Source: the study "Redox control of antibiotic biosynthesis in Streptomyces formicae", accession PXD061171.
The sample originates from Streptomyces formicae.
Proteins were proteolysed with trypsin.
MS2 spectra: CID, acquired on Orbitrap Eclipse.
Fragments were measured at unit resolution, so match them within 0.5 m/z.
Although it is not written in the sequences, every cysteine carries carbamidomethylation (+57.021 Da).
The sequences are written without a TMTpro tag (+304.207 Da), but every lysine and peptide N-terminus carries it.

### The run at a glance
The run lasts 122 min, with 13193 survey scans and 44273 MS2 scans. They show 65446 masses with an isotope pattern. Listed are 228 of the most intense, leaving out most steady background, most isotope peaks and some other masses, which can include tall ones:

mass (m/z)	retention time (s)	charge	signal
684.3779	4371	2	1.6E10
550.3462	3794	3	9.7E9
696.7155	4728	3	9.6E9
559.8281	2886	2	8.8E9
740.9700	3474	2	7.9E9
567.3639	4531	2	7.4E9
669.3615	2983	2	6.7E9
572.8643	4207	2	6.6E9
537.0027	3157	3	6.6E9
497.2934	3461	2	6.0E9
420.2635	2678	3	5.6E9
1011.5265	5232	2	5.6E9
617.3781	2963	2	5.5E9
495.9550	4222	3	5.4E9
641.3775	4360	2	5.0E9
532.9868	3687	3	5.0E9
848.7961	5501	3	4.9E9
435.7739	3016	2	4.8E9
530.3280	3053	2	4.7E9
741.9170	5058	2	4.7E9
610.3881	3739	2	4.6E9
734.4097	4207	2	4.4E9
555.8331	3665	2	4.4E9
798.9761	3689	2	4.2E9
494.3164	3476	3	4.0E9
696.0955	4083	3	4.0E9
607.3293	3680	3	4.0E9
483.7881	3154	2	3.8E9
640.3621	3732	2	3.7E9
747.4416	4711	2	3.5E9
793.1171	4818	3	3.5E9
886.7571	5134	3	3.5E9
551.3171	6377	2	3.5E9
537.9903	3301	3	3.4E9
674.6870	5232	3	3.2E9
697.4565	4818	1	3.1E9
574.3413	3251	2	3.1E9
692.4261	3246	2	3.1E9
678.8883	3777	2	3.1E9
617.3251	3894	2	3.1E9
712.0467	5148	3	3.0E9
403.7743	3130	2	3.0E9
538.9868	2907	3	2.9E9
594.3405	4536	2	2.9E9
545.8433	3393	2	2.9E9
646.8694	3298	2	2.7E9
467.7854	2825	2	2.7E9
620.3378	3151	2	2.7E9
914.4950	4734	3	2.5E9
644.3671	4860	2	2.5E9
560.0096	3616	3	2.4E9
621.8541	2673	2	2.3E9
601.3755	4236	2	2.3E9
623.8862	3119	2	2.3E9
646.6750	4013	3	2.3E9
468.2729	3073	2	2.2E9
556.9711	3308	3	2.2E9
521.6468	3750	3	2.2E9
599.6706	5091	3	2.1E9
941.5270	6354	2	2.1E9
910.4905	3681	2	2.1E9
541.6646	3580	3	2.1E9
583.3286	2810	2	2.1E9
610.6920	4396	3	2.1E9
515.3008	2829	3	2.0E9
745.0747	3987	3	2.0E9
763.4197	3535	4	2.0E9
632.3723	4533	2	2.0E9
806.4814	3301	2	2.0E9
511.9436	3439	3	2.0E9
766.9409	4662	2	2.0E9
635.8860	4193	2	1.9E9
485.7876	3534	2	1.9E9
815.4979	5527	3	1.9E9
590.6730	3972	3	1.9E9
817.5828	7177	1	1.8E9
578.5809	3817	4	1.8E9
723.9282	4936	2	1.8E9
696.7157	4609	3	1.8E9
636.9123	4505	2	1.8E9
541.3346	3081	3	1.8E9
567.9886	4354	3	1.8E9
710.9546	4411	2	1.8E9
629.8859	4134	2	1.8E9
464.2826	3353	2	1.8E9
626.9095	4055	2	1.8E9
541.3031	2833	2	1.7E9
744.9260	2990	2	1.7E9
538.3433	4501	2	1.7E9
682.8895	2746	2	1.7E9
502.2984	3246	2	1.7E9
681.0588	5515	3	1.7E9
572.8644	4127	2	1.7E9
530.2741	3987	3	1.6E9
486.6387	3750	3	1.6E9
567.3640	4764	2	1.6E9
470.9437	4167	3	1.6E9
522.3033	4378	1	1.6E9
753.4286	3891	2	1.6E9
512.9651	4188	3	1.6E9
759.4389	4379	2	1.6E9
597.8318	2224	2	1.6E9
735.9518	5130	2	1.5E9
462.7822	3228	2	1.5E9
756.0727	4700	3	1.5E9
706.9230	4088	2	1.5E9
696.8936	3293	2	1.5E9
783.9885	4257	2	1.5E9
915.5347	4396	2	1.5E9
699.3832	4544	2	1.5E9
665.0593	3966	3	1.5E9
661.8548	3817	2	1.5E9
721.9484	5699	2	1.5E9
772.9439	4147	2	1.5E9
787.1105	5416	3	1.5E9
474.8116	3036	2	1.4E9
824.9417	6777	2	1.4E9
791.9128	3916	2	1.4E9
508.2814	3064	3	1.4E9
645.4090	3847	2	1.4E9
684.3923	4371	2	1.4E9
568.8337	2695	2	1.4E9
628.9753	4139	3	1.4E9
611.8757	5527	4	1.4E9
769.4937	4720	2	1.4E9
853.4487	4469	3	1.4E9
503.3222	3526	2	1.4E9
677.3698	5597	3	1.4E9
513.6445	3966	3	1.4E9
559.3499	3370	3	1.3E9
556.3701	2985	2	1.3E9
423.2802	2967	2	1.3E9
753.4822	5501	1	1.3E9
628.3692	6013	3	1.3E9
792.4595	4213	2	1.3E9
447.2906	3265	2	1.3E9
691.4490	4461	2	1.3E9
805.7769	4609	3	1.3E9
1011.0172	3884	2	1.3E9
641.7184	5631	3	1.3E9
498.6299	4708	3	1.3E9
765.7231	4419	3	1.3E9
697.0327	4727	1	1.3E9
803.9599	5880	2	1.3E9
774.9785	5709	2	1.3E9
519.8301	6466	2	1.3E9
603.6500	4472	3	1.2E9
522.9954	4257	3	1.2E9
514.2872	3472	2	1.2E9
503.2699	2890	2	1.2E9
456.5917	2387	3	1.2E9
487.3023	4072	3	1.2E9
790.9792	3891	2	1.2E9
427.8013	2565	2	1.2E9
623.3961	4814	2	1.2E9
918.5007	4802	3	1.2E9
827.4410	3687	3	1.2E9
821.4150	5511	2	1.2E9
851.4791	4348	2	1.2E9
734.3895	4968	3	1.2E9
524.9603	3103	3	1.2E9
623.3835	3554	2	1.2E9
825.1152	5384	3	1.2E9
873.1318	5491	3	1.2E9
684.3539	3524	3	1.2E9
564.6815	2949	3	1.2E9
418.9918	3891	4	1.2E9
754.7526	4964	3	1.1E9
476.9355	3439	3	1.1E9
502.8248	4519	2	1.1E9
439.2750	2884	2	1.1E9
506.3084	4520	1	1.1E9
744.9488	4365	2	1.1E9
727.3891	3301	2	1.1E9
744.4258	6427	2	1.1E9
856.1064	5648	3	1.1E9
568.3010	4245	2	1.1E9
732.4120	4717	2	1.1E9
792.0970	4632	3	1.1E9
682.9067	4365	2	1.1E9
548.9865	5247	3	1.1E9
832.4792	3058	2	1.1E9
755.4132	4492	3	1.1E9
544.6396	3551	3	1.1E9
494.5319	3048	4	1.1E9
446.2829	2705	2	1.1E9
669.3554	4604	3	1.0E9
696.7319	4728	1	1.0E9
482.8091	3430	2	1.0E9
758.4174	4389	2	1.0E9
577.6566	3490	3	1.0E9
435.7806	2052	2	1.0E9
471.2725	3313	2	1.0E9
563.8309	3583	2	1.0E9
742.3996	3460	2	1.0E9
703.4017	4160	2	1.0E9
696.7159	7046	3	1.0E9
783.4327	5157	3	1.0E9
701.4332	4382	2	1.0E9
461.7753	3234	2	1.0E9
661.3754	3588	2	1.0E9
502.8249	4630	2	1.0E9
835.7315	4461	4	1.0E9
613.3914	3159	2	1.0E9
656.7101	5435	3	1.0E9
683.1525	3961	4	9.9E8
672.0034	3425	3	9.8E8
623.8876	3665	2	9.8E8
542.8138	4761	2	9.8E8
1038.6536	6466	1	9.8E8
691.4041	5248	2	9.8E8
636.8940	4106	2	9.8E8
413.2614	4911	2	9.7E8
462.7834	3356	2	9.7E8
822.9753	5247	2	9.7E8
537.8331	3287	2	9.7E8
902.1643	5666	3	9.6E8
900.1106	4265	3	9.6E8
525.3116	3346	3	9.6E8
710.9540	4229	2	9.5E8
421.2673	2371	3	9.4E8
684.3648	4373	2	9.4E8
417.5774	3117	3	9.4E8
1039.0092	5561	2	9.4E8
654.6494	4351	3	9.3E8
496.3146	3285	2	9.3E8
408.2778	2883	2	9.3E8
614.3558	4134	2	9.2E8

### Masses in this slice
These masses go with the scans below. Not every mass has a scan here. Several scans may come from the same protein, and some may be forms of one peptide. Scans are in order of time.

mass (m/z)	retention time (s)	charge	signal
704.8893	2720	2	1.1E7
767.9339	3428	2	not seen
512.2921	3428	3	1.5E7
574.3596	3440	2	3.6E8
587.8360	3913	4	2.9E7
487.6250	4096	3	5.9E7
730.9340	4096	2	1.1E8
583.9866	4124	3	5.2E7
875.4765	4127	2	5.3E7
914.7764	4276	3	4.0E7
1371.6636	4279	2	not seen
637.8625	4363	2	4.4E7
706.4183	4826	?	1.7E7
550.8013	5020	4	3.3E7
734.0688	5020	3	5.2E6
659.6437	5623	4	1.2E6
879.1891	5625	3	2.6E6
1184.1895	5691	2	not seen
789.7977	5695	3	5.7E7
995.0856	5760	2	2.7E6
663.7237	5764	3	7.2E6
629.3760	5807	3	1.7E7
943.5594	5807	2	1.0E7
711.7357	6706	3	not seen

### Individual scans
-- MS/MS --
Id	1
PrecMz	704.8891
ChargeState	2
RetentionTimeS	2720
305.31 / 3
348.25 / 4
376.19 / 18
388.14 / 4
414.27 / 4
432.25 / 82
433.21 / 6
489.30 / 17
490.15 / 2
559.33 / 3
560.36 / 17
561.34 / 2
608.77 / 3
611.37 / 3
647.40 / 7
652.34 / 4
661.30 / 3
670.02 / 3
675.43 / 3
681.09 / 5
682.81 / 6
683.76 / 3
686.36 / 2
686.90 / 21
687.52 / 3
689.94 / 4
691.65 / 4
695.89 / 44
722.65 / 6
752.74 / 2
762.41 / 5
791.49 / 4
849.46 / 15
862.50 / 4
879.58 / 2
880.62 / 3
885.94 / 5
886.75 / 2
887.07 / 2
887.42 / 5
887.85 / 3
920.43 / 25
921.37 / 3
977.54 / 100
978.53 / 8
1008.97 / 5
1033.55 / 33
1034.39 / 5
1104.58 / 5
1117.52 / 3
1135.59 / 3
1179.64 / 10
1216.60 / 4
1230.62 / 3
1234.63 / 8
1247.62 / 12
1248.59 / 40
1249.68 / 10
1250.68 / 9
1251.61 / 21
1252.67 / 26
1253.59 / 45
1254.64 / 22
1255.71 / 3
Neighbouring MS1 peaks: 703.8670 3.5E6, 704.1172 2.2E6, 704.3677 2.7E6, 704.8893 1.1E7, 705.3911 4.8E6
Putative peptide: ALASGSADGTVR
Estimated confidence: confident
Source protein: High-affnity carbon uptake protein Hat/HatR (KY5_4304c, A0A291QCH2)
Identified fragments: [(977.54, "b8"), (432.25, "y4"), (695.89, "precursor-H2O 2+"), (1033.55, "y11"), (920.43, "y10"), (376.19, "b1"), (489.30, "b2"), (560.36, "b3"), (849.46, "y9"), (1234.63, "b11"), (978.53, "b8 isotope"), (647.40, "b4"), (433.21, "y4 isotope"), (762.41, "y8"), (791.49, "b6"), (414.27, "y4-H2O"), (1216.60, "b11-H2O"), (348.25, "a1"), (862.50, "b7"), (1117.52, "b10-H2O"), (921.37, "y10 isotope"), (1135.59, "b10"), (561.34, "b3 isotope"), (490.15, "b2 isotope"), (686.36, "b5-H2O")]

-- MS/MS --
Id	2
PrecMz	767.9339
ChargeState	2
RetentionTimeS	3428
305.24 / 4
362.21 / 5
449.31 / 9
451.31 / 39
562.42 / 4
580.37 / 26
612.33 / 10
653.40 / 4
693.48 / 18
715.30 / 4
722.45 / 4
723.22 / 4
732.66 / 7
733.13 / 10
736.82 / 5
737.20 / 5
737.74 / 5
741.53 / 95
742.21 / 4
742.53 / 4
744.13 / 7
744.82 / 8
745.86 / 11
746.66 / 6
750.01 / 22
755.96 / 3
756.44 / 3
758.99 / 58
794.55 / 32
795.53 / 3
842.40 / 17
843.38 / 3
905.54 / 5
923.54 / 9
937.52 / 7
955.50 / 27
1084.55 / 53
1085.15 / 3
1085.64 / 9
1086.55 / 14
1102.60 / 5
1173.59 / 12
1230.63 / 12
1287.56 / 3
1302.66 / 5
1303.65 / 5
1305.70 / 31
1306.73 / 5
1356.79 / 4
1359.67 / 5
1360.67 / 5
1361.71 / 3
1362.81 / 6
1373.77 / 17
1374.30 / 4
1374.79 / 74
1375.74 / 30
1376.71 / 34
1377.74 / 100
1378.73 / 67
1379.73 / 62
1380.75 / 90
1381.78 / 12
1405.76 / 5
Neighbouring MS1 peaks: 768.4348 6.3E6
Putative peptide: GSYETLEK
Estimated confidence: confident
Source protein: Putative lipoprotein (KY5_4392c, A0A291QC87)
Identified fragments: [(741.53, "b4"), (758.99, "precursor-H2O 2+"), (1084.55, "b7"), (451.31, "y1"), (794.55, "y4"), (955.50, "b6"), (580.37, "y2"), (693.48, "y3"), (842.40, "b5"), (1086.55, "y6"), (1173.59, "y7"), (612.33, "b3"), (923.54, "y5"), (449.31, "b2"), (937.52, "b6-H2O"), (362.21, "b1"), (905.54, "y5-H2O"), (562.42, "y2-H2O"), (795.53, "y4 isotope"), (843.38, "b5 isotope")]

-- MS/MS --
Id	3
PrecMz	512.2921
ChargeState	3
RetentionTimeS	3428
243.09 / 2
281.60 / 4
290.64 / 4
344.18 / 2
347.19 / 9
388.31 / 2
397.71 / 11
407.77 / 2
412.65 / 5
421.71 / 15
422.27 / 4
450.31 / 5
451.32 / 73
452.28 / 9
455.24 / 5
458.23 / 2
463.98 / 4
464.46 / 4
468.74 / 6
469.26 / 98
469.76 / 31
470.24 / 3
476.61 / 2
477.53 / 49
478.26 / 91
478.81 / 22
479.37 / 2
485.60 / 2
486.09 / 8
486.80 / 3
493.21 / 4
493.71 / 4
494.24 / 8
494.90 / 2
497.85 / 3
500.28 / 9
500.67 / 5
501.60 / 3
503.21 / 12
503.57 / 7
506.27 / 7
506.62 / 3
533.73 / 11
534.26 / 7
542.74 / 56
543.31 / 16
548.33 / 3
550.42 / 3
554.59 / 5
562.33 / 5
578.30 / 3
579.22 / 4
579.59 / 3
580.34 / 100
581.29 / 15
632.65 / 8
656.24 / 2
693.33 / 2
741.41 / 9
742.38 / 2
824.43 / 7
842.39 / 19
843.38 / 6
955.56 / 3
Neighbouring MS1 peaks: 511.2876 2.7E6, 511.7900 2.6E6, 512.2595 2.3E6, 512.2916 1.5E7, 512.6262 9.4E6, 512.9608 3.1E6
The same neutral mass as scan 2, in a different charge state and at about the same time. The peaks in common include scan 2's b4, b5, b6, y1, y2 and y3.
Putative peptide: GSYETLEK
Estimated confidence: confident
Source protein: Putative lipoprotein (KY5_4392c, A0A291QC87)
Identified fragments: [(580.34, "y2"), (469.26, "b6-H2O 2+"), (478.26, "b6 2+"), (451.32, "y1"), (542.74, "b7 2+"), (842.39, "b5"), (581.29, "y2 isotope"), (421.71, "b5 2+"), (397.71, "y4 2+"), (533.73, "b7-H2O 2+"), (741.41, "b4"), (347.19, "y3 2+"), (452.28, "y1 isotope"), (843.38, "b5 isotope"), (562.33, "y2-H2O"), (955.56, "b6"), (742.38, "b4 isotope"), (693.33, "y3")]

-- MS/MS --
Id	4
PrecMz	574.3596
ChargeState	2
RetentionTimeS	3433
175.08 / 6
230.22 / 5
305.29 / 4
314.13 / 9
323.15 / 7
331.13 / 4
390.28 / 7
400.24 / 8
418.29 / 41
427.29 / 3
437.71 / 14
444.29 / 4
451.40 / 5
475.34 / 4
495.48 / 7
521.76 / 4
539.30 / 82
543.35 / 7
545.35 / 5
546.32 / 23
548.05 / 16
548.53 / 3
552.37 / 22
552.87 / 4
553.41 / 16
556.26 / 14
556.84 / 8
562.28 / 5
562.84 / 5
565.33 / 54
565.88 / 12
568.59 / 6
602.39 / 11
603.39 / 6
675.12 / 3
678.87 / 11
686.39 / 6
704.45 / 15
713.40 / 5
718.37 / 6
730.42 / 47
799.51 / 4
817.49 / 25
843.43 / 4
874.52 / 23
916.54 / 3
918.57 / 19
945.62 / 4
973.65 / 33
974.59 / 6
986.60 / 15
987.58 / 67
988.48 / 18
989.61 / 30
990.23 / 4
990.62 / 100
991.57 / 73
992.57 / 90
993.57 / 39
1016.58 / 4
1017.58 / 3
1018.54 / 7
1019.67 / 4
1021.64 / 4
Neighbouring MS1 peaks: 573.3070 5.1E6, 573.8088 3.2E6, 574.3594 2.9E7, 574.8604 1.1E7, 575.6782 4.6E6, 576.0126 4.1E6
Putative peptide: IQGTIGVR
Estimated confidence: confident
Source protein: Phenylalanine--tRNA ligase beta subunit (pheT, A0A291Q3X9)
Identified fragments: [(565.33, "precursor-H2O 2+"), (730.42, "y7"), (418.29, "b1"), (973.65, "b7"), (817.49, "b5"), (874.52, "b6"), (546.32, "b2"), (704.45, "b4"), (602.39, "y6"), (314.13, "y3-NH3"), (390.28, "a1"), (175.08, "y1"), (974.59, "b7 isotope"), (686.39, "b4-H2O"), (603.39, "b3"), (713.40, "y7-NH3"), (545.35, "y5"), (799.51, "b5-H2O"), (444.29, "y4"), (945.62, "a7"), (331.13, "y3"), (427.29, "y4-NH3")]

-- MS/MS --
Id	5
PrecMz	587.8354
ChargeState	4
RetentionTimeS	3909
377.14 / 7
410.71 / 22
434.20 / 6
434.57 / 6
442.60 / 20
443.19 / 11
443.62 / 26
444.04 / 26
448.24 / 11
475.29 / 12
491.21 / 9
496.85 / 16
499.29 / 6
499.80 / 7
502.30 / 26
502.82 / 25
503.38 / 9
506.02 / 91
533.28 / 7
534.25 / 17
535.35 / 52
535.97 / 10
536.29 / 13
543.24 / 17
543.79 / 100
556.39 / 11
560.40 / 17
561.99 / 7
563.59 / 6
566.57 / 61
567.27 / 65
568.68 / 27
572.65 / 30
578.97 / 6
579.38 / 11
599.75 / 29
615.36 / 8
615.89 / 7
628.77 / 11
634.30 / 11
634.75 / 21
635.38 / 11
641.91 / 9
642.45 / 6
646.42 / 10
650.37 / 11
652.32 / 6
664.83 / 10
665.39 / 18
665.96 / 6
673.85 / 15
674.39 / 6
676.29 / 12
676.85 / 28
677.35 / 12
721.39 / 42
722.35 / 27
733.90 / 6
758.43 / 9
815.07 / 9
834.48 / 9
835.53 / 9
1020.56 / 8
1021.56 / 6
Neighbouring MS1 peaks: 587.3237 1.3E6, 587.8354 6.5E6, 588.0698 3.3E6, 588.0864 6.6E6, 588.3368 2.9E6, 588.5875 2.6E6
Putative peptide: KEHPEVWLSVSATTR
Estimated confidence: confident
Source protein: Guanylate kinase (gmk, A0A291Q3D7)
Identified fragments: [(543.79, "b8 3+"), (506.02, "b7 3+"), (535.35, "y5"), (721.39, "y7"), (560.40, "y10 2+"), (634.30, "y6"), (448.24, "y4"), (834.48, "y8"), (615.36, "b5 2+"), (1020.56, "y9"), (377.14, "y3"), (1021.56, "y9 isotope")]

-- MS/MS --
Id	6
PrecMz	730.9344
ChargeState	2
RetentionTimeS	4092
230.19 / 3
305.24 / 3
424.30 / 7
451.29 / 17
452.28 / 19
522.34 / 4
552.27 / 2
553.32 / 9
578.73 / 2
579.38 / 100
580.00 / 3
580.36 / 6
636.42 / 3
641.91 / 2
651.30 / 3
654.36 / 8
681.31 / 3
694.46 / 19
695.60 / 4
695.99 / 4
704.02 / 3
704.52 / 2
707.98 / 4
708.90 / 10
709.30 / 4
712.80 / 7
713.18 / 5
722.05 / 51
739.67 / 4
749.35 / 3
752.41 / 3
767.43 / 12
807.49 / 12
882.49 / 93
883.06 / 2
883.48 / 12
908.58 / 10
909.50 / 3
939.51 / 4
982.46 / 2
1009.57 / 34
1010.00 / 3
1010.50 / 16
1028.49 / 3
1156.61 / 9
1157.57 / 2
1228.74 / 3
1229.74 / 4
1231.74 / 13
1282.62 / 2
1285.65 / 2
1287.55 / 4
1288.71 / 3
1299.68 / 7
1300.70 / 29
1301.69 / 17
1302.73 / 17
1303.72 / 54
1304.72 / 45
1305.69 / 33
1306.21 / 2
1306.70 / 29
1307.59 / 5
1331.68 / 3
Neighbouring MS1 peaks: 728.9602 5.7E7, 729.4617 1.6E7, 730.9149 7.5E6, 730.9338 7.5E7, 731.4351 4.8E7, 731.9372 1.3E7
Putative peptide: FTTLDGAK
Estimated confidence: confident
Source protein: Phenylalanine--tRNA ligase beta subunit (pheT, A0A291Q3X9)
Identified fragments: [(579.38, "y3"), (882.49, "b5"), (722.05, "precursor-H2O 2+"), (1009.57, "y7"), (452.28, "b1"), (694.46, "y4"), (451.29, "y1"), (807.49, "y5"), (767.43, "b4"), (908.58, "y6"), (553.32, "b2"), (654.36, "b3"), (424.30, "a1"), (522.34, "y2"), (695.60, "y4 isotope"), (939.51, "b6"), (749.35, "b4-H2O"), (909.50, "y6 isotope"), (636.42, "b3-H2O")]

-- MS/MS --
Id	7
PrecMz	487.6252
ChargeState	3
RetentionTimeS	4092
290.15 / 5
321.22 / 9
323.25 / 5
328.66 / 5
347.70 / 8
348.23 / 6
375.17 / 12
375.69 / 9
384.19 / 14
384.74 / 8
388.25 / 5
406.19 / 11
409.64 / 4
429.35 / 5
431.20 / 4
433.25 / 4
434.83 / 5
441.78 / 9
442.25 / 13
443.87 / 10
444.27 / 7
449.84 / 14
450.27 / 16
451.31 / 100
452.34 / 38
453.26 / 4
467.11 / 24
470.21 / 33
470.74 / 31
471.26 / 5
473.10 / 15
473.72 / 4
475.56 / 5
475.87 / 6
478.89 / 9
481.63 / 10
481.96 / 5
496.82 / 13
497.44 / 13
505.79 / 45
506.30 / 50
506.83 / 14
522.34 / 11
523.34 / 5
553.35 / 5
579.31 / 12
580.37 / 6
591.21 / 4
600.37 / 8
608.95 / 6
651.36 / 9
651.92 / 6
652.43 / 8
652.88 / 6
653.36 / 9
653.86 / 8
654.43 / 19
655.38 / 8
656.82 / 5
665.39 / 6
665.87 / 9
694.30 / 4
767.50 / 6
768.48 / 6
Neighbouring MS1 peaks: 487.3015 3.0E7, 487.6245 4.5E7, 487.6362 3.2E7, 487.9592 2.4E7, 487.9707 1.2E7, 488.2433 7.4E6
The same neutral mass as scan 6, in a different charge state and at about the same time. Recurring here: that scan's b2, b3, b4, y1, y2, y3 and y4.
Putative peptide: FTTLDGAK
Estimated confidence: confident
Source protein: Phenylalanine--tRNA ligase beta subunit (pheT, A0A291Q3X9)
Identified fragments: [(451.31, "y1"), (505.79, "b7 2+ or y7 2+"), (470.21, "b6 2+"), (654.43, "b3"), (384.19, "b4 2+"), (579.31, "y3"), (522.34, "y2"), (481.63, "precursor-H2O 3+"), (441.78, "b5 2+"), (347.70, "y4 2+"), (655.38, "b3 isotope"), (767.50, "b4"), (580.37, "y3 isotope"), (523.34, "y2 isotope"), (553.35, "b2"), (694.30, "y4")]

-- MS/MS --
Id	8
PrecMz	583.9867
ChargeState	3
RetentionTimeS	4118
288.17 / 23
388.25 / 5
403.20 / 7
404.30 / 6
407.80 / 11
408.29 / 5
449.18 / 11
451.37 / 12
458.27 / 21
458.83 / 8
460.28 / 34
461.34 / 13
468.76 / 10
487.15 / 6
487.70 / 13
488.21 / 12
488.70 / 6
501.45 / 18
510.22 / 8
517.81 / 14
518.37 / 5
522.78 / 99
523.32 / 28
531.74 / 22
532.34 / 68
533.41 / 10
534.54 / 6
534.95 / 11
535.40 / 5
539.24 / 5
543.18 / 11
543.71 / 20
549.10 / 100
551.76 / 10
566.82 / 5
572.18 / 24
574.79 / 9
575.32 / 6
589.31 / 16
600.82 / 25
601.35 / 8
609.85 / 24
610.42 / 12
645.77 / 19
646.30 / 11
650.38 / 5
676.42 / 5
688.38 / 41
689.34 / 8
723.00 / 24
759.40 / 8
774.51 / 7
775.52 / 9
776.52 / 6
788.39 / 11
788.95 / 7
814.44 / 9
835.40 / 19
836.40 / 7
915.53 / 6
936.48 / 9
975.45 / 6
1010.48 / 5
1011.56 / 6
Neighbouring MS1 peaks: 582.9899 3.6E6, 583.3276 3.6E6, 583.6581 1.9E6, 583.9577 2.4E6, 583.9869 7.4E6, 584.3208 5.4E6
Putative peptide: AGVPGGATFVEGDIR
Estimated confidence: confident
Source protein: UDP-glucose 4-epimerase (KY5_3340c, A0A291Q9W8)
Identified fragments: [(522.78, "b9-H2O 2+"), (532.34, "b3"), (688.38, "y6"), (460.28, "y4"), (723.00, "b13-H2O 2+"), (609.85, "y12 2+"), (288.17, "y2"), (531.74, "b9 2+"), (458.27, "b8 2+"), (645.77, "b11 2+"), (835.40, "y7"), (589.31, "y5"), (461.34, "y4 isotope"), (407.80, "b7 2+"), (788.39, "b14 2+"), (468.76, "y8 2+"), (533.41, "b3 isotope"), (814.44, "b7"), (936.48, "y8"), (689.34, "y6 isotope"), (836.40, "y7 isotope"), (403.20, "y3"), (915.53, "b8"), (650.38, "y13-H2O 2+")]

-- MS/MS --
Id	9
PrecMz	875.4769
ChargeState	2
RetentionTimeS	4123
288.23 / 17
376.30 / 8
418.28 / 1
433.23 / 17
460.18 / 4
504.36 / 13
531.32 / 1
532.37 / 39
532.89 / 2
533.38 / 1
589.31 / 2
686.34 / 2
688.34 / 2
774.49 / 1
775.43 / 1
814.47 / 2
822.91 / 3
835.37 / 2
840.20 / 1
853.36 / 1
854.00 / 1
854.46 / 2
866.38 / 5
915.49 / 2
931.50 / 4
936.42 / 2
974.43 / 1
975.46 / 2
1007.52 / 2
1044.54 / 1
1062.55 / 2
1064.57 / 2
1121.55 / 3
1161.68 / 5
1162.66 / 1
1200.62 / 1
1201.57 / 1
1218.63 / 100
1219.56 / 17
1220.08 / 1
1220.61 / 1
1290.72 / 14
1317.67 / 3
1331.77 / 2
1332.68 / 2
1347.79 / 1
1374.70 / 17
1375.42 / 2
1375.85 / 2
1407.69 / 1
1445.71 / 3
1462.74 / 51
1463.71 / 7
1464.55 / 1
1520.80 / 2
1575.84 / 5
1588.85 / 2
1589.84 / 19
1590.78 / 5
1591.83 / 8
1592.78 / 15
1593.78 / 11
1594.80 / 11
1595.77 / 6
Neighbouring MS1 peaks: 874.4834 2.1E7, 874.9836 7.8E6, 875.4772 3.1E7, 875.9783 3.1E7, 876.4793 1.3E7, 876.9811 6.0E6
Same neutral mass as scan 8, in a different charge state and at about the same time. Recurring here: that scan's b3, b7, b8, y2, y4, y5 and y6.
Putative peptide: AGVPGGATFVEGDIR
Estimated confidence: confident
Source protein: UDP-glucose 4-epimerase (KY5_3340c, A0A291Q9W8)
Identified fragments: [(1218.63, "y12"), (1462.74, "b13"), (532.37, "b3"), (433.23, "b2"), (1374.70, "y14"), (288.23, "y2"), (1219.56, "y12 isotope"), (1290.72, "b11"), (504.36, "a3"), (376.30, "b1"), (1463.71, "b13 isotope"), (866.38, "precursor-H2O 2+"), (1161.68, "b10"), (1575.84, "b14"), (460.18, "y4"), (1317.67, "y13"), (1121.55, "y11"), (1445.71, "b13-NH3"), (1064.57, "y10"), (1062.55, "b9"), (532.89, "y10 2+"), (915.49, "b8"), (814.47, "b7"), (589.31, "y5"), (688.34, "y6"), (1162.66, "b10 isotope")]

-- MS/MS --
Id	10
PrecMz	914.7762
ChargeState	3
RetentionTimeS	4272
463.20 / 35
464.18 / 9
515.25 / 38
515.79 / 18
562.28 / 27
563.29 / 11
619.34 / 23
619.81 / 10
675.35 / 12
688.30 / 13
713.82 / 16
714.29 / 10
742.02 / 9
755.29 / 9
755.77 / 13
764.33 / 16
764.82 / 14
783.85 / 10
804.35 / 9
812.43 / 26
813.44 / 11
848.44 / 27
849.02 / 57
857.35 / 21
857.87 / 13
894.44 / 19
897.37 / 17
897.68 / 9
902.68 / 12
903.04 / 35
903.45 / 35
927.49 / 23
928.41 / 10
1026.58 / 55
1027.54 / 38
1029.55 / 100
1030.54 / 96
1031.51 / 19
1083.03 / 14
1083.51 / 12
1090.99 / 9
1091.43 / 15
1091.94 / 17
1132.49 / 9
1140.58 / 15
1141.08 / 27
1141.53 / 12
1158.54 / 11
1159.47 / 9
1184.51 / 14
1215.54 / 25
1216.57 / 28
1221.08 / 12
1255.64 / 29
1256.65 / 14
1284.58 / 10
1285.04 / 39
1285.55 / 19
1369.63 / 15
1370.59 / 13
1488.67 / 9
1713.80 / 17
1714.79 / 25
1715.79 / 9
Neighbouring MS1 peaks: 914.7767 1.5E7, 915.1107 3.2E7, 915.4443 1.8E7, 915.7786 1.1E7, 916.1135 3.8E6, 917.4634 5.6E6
Putative peptide: FCTVDVGTANGTGEPQEIVCGAR
Estimated confidence: confident
Source protein: Phenylalanine--tRNA ligase beta subunit (pheT, A0A291Q3X9)
Identified fragments: [(1029.55, "y9"), (1026.58, "b6"), (1285.04, "b22 2+"), (515.25, "y9 2+"), (1027.54, "b6 isotope"), (463.20, "y4"), (1255.64, "b9"), (562.28, "y5"), (848.44, "b14-H2O 2+"), (812.43, "b4"), (1215.54, "y11"), (927.49, "b5"), (857.35, "b14 2+"), (1713.80, "b14"), (713.82, "b11 2+"), (764.33, "b12 2+"), (1369.63, "b10"), (1140.58, "b19 2+ or y10-H2O"), (1256.65, "b9 isotope"), (1184.51, "b8"), (1370.59, "b10 isotope"), (1083.51, "b7"), (675.35, "y6"), (563.29, "y5 isotope"), (813.44, "b4 isotope"), (1158.54, "y10"), (928.41, "b5 isotope"), (783.85, "b13-H2O 2+"), (464.18, "y4 isotope"), (1090.99, "b18 2+"), (804.35, "y7"), (1159.47, "y10 isotope")]

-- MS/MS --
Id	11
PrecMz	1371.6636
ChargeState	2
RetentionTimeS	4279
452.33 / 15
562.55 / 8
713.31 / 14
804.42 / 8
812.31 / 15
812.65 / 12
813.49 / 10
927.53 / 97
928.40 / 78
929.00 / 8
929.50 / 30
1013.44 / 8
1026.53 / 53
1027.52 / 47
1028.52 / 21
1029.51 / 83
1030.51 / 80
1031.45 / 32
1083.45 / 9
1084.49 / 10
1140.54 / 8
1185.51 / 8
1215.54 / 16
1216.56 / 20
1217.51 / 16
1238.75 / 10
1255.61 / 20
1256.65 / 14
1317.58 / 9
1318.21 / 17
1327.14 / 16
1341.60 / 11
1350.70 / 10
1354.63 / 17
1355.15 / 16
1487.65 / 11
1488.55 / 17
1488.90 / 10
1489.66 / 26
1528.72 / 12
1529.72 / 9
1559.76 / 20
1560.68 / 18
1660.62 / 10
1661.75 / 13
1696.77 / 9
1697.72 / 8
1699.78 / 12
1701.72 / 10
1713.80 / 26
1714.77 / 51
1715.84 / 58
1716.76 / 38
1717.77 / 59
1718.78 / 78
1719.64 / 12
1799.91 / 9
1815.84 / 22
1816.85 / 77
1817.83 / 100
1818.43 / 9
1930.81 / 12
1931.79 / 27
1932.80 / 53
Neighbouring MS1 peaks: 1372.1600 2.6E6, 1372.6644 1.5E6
The same neutral mass as scan 10, in a different charge state and at about the same time. The peaks in common include that scan's b5, b6, b7, b9, b14, y7, y9 and y11.
Putative peptide: FCTVDVGTANGTGEPQEIVCGAR
Estimated confidence: confident
Source protein: Phenylalanine--tRNA ligase beta subunit (pheT, A0A291Q3X9)
Identified fragments: [(927.53, "b5"), (1029.51, "y9"), (1026.53, "b6"), (1716.76, "y17"), (1713.80, "b14"), (1815.84, "y18"), (1255.61, "b9"), (1215.54, "y11"), (812.31, "b4"), (452.33, "b1"), (1256.65, "b9 isotope"), (713.31, "b3"), (1699.78, "y17-NH3"), (1930.81, "y19"), (1487.65, "y14"), (1341.60, "a10"), (1696.77, "b14-NH3"), (1083.45, "b7"), (1697.72, "b14-NH3 isotope"), (804.42, "y7"), (1140.54, "y10-H2O")]

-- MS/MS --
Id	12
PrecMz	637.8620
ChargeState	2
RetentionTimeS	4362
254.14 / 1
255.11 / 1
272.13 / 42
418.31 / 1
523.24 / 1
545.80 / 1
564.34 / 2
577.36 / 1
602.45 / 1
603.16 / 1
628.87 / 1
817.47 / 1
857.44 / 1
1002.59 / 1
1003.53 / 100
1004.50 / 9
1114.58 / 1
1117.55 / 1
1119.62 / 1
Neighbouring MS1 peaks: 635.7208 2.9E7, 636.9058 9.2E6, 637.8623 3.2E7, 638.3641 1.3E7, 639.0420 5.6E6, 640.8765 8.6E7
Putative peptide: LWNVADPR
Estimated confidence: likely
Source protein: High-affnity carbon uptake protein Hat/HatR (KY5_4304c, A0A291QCH2), if the peptide is right
Identified fragments: [(1003.53, "b6"), (272.13, "y2"), (1004.50, "b6 isotope"), (418.31, "b1"), (817.47, "b4")]

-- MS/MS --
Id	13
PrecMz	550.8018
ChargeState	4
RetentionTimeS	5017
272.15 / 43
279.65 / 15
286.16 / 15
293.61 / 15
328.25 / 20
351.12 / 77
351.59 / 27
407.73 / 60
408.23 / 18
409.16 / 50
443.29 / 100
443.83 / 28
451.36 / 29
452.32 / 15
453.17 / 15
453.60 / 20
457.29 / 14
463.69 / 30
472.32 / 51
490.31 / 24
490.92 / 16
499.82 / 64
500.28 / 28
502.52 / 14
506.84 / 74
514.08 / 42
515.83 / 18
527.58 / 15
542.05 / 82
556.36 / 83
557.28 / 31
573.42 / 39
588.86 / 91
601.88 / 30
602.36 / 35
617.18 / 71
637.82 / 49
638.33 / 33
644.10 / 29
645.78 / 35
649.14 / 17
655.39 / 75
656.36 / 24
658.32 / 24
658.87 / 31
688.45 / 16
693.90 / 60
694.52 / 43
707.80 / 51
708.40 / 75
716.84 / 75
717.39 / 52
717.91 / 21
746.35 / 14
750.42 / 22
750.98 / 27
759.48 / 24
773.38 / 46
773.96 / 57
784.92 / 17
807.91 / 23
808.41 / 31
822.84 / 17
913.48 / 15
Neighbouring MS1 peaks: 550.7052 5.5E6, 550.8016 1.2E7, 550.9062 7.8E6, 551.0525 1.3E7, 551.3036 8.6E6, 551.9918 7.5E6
Putative peptide: GSHDLALFETGLVFHPR
Estimated confidence: confident
Source protein: Phenylalanine--tRNA ligase beta subunit (pheT, A0A291Q3X9)
Identified fragments: [(443.29, "b6 2+"), (556.36, "y4"), (655.39, "y5"), (716.84, "b11 2+"), (499.82, "b7 2+"), (407.73, "b5 2+"), (693.90, "y12 2+"), (409.16, "y3"), (637.82, "b9 2+"), (773.38, "b12 2+"), (272.15, "y2"), (573.42, "b8 2+"), (557.28, "y4 isotope"), (463.69, "y8 2+"), (601.88, "y10 2+"), (658.32, "y11 2+"), (656.36, "y5 isotope"), (807.91, "y14 2+"), (750.42, "y13 2+ or y6-H2O"), (328.25, "y5 2+"), (822.84, "b13 2+"), (688.45, "b10 2+"), (293.61, "b3 2+")]

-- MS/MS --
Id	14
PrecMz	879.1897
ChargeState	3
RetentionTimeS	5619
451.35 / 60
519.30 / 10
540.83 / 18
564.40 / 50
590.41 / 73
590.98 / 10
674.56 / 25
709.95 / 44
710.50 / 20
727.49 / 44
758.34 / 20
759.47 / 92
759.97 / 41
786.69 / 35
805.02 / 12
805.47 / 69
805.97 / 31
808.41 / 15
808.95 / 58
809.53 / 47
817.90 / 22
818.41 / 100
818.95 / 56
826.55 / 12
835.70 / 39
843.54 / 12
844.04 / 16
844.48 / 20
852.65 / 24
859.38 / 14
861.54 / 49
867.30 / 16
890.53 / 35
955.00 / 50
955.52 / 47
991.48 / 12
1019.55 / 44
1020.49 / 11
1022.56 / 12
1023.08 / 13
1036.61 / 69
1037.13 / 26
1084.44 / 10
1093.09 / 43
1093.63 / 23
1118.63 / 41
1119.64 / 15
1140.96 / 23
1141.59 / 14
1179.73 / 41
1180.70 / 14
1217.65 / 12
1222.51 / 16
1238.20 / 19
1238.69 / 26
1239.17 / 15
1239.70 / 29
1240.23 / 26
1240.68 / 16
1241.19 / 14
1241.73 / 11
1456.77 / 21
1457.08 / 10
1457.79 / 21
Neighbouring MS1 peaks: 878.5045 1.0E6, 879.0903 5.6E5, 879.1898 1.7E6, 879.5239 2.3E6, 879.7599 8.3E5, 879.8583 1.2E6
Putative peptide: VDKEVPAAVVEYYLK
Estimated confidence: confident
Source protein: Phenylalanine--tRNA ligase beta subunit (pheT, A0A291Q3X9)
Identified fragments: [(759.47, "b9 2+"), (590.41, "b5 2+"), (1036.61, "b13 2+"), (451.35, "y1"), (808.95, "b10 2+"), (955.00, "b12 2+"), (564.40, "y2"), (709.95, "b8 2+"), (1019.55, "y5"), (727.49, "y3"), (1093.09, "b14 2+"), (1179.73, "b5"), (1118.63, "y6"), (890.53, "y4"), (674.56, "b7 2+"), (1456.77, "y10"), (540.83, "b4 2+"), (1119.64, "y6 isotope"), (1180.70, "b5 isotope"), (1217.65, "y7"), (1020.49, "y5 isotope"), (519.30, "b2")]

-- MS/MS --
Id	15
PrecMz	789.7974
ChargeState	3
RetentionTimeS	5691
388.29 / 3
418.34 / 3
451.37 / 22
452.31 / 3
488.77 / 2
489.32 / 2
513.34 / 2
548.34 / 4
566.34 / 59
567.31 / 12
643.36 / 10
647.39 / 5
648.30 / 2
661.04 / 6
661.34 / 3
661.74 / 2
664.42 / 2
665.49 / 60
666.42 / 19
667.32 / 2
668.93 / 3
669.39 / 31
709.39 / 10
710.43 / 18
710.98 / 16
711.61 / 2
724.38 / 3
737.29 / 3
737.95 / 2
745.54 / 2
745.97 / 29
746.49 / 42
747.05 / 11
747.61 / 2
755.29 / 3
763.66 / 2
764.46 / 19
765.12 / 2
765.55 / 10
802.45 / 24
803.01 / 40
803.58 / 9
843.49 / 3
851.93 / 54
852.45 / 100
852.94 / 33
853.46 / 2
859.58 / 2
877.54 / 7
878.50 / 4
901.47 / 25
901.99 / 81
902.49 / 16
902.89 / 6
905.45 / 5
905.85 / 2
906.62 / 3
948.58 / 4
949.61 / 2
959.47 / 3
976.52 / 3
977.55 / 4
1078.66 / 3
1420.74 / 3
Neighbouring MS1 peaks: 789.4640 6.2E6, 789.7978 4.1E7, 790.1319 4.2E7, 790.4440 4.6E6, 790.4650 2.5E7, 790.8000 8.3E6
Putative peptide: ISGFPVATQDVALVVDK
Estimated confidence: confident
Source protein: Phenylalanine--tRNA ligase beta subunit (pheT, A0A291Q3X9)
Identified fragments: [(852.45, "b14 2+"), (901.99, "b15 2+"), (665.49, "y3"), (566.34, "y2"), (745.97, "b12 2+"), (802.45, "b13 2+"), (451.37, "y1"), (764.46, "y4"), (666.42, "y3 isotope"), (710.43, "b11 2+"), (567.31, "y2 isotope"), (709.39, "b4"), (877.54, "y5"), (661.04, "b10 2+"), (647.39, "y3-H2O"), (905.45, "b6"), (548.34, "y2-H2O"), (948.58, "y6"), (878.50, "y5 isotope"), (452.31, "y1 isotope"), (418.34, "b1"), (976.52, "b7"), (648.30, "y3-H2O isotope"), (949.61, "y6 isotope")]

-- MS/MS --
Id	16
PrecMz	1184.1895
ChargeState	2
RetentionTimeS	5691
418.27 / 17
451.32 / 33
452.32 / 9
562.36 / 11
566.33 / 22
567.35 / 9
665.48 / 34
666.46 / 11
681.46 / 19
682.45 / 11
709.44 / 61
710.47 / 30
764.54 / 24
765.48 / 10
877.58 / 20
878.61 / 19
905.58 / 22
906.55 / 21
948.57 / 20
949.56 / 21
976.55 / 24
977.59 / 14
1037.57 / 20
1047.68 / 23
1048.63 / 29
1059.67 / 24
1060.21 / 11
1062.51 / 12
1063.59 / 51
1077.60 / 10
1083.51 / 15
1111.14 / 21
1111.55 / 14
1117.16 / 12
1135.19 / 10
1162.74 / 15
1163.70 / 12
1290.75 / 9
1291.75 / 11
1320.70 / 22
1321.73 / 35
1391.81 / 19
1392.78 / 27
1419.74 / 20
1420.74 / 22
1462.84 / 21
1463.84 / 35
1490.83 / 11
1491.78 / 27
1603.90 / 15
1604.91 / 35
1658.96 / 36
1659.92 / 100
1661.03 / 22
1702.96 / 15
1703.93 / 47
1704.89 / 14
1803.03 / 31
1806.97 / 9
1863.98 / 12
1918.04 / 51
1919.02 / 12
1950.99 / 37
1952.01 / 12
Same neutral mass as scan 15, in a different charge state and at about the same time. The peaks in common include scan 15's b6, b7, y1, y2, y3, y4, y5 and y6.
Putative peptide: ISGFPVATQDVALVVDK
Estimated confidence: confident
Source protein: Phenylalanine--tRNA ligase beta subunit (pheT, A0A291Q3X9)
Identified fragments: [(709.44, "b4"), (1658.96, "y13"), (665.48, "y3"), (451.32, "y1"), (710.47, "b4 isotope"), (1059.67, "b8-H2O"), (764.54, "y4"), (976.55, "b7"), (1047.68, "y7"), (566.33, "y2"), (1420.74, "b11 isotope"), (905.58, "b6"), (1320.70, "b10"), (1462.84, "y11"), (1419.74, "b11"), (877.58, "y5"), (948.57, "y6"), (681.46, "a4"), (1391.81, "y10"), (418.27, "b1"), (1162.74, "y8"), (1603.90, "b13"), (1702.96, "b14"), (977.59, "b7 isotope"), (1163.70, "y8 isotope"), (666.46, "y3 isotope"), (562.36, "b3"), (1490.83, "b12"), (1077.60, "b8"), (765.48, "y4 isotope"), (1290.75, "y9"), (567.35, "y2 isotope"), (452.32, "y1 isotope")]

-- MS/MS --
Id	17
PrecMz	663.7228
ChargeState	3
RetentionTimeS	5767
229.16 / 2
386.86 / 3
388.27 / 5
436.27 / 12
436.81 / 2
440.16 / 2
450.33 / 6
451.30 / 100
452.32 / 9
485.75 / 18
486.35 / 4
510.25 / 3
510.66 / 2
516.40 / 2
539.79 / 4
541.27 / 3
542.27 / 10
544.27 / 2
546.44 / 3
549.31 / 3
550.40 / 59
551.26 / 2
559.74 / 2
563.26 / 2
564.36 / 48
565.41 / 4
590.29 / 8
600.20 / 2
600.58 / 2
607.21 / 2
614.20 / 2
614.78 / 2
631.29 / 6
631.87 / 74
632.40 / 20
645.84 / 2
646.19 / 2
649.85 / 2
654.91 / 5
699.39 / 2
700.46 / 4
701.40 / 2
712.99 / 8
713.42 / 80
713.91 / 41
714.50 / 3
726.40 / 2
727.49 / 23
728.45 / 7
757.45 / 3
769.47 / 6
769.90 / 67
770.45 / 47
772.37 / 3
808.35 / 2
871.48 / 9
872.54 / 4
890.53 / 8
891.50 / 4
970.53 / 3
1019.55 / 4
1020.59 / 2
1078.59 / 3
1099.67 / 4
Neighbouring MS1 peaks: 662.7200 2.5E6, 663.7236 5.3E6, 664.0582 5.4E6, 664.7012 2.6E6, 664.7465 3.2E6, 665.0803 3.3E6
Relative to scan 14, the neutral mass is about 646.40 Da lighter. The peaks in common include that scan's y1, y2, y3, y4 and y5. Moved by the same mass, divided by the ion's charge: that scan's b9 2+ to 436.27 (b6 2+ here), b10 2+ to 485.75 (b7 2+ here), b12 2+ to 631.87 (b9 2+ here), b13 2+ to 713.42 (b10 2+ here), b14 2+ to 769.90 (b11 2+ here).
Putative peptide: EVPAAVVEYYLK
Estimated confidence: confident
Source protein: Phenylalanine--tRNA ligase beta subunit (pheT, A0A291Q3X9)
Identified fragments: [(451.30, "y1"), (713.42, "b10 2+"), (631.87, "b9 2+"), (769.90, "b11 2+"), (550.40, "b8 2+"), (564.36, "y2"), (727.49, "y3"), (485.75, "b7 2+"), (436.27, "b6 2+"), (871.48, "b6"), (452.32, "y1 isotope"), (890.53, "y4"), (728.45, "y3 isotope"), (1019.55, "y5"), (565.41, "y2 isotope"), (891.50, "y4 isotope"), (1099.67, "b8"), (970.53, "b7"), (541.27, "b8-H2O 2+"), (510.25, "y5 2+"), (546.44, "y2-H2O"), (772.37, "b5"), (1020.59, "y5 isotope")]

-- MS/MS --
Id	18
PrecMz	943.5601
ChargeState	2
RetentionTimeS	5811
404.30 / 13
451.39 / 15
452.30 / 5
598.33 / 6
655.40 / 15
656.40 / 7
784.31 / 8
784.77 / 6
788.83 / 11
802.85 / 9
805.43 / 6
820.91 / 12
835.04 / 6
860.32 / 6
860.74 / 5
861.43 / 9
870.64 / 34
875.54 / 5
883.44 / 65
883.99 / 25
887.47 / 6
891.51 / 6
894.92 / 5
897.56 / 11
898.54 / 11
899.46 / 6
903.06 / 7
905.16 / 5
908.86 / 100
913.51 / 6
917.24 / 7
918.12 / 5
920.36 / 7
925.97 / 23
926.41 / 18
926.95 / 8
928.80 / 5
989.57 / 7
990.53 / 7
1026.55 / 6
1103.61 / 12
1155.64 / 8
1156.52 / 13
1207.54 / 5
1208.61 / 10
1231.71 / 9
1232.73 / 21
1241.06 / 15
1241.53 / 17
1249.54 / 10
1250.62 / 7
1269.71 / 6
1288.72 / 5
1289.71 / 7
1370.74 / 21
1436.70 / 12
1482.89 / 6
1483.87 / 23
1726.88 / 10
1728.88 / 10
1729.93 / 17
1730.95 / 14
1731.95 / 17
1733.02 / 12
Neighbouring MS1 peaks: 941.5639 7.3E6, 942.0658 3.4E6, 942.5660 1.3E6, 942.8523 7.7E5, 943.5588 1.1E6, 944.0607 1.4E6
Putative peptide: VLTIEELEGFK
Estimated confidence: probable
Source protein: Phenylalanine--tRNA ligase beta subunit (pheT, A0A291Q3X9)
Identified fragments: [(451.39, "y1"), (655.40, "y3"), (404.30, "b1"), (897.56, "y5"), (1231.71, "b8"), (784.31, "y4"), (1155.64, "y7"), (989.57, "b6"), (656.40, "y3 isotope"), (1482.89, "y10"), (598.33, "y2"), (1026.55, "y6"), (1288.72, "b9"), (452.30, "y1 isotope"), (860.74, "b5")]

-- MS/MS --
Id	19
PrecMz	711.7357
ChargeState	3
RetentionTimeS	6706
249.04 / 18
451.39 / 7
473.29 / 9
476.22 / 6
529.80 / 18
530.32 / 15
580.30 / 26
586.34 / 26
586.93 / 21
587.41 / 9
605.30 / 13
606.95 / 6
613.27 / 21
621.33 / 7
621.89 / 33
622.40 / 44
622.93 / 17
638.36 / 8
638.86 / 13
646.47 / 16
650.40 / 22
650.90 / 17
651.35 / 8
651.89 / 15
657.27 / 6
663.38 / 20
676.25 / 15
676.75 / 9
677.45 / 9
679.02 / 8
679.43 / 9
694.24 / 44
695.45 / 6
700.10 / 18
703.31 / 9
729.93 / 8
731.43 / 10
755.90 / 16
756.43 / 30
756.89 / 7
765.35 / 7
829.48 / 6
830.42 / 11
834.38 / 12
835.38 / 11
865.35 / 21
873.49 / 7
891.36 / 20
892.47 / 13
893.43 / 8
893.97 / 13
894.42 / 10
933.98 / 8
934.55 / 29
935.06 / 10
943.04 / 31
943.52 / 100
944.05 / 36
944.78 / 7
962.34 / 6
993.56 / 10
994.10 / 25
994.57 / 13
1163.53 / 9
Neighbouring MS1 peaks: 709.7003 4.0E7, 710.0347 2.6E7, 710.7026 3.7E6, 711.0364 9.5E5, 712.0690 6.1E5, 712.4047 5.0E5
Putative peptide: TVDLLVLLAGGTAEAGVTE
Estimated confidence: probable
Source protein: Phenylalanine--tRNA ligase beta subunit (pheT, A0A291Q3X9)
Identified fragments: [(943.52, "b17 2+"), (622.40, "b9 2+"), (650.40, "b10 2+"), (865.35, "b15 2+"), (891.36, "y10"), (249.04, "y2"), (676.25, "y7"), (892.47, "y10 isotope"), (605.30, "y6"), (893.97, "b16 2+"), (834.38, "y9"), (993.56, "b18 2+"), (679.02, "b11 2+"), (729.93, "b12 2+"), (873.49, "y10-H2O"), (765.35, "b13 2+"), (476.22, "y5"), (962.34, "y11")]

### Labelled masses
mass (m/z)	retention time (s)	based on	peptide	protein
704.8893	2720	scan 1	ALASGSADGTVR	High-affnity carbon uptake protein Hat/HatR (A0A291QCH2)
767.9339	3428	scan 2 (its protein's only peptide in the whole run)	GSYETLEK	Putative lipoprotein (A0A291QC87) (rests on one peptide)
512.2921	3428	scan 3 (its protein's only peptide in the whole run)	GSYETLEK	Putative lipoprotein (A0A291QC87) (rests on one peptide)
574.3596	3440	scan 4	IQGTIGVR	pheT
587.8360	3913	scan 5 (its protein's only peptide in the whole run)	KEHPEVWLSVSATTR	gmk (rests on one peptide)
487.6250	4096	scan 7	FTTLDGAK	pheT
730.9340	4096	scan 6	FTTLDGAK	pheT
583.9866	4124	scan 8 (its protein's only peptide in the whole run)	AGVPGGATFVEGDIR	UDP-glucose 4-epimerase (A0A291Q9W8) (rests on one peptide)
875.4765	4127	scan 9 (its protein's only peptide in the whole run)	AGVPGGATFVEGDIR	UDP-glucose 4-epimerase (A0A291Q9W8) (rests on one peptide)
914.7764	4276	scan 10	FCTVDVGTANGTGEPQEIVCGAR	pheT
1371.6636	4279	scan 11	FCTVDVGTANGTGEPQEIVCGAR	pheT
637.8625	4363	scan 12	LWNVADPR (uncertain)	High-affnity carbon uptake protein Hat/HatR (A0A291QCH2), if the peptide is right
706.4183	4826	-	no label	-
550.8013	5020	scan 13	GSHDLALFETGLVFHPR	pheT
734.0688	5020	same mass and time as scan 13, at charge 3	GSHDLALFETGLVFHPR	pheT
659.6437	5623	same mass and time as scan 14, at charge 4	VDKEVPAAVVEYYLK	pheT
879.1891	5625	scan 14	VDKEVPAAVVEYYLK	pheT
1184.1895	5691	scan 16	ISGFPVATQDVALVVDK	pheT
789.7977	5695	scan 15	ISGFPVATQDVALVVDK	pheT
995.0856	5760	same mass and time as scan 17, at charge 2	EVPAAVVEYYLK	pheT
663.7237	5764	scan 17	EVPAAVVEYYLK	pheT
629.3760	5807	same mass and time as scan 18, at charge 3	VLTIEELEGFK	pheT
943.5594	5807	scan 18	VLTIEELEGFK	pheT
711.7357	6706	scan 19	TVDLLVLLAGGTAEAGVTE	pheT

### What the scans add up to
- Scans 4, 6, 7, 10, 11, 13, 14, 15, 16, 17, 18 and 19: 9 peptides of Phenylalanine--tRNA ligase beta subunit (pheT, A0A291Q3X9). These scans cover residues 53-63, 68-90, 281-288, 296-303, 391-409, 579-595 and 741-769 of its 837 residues.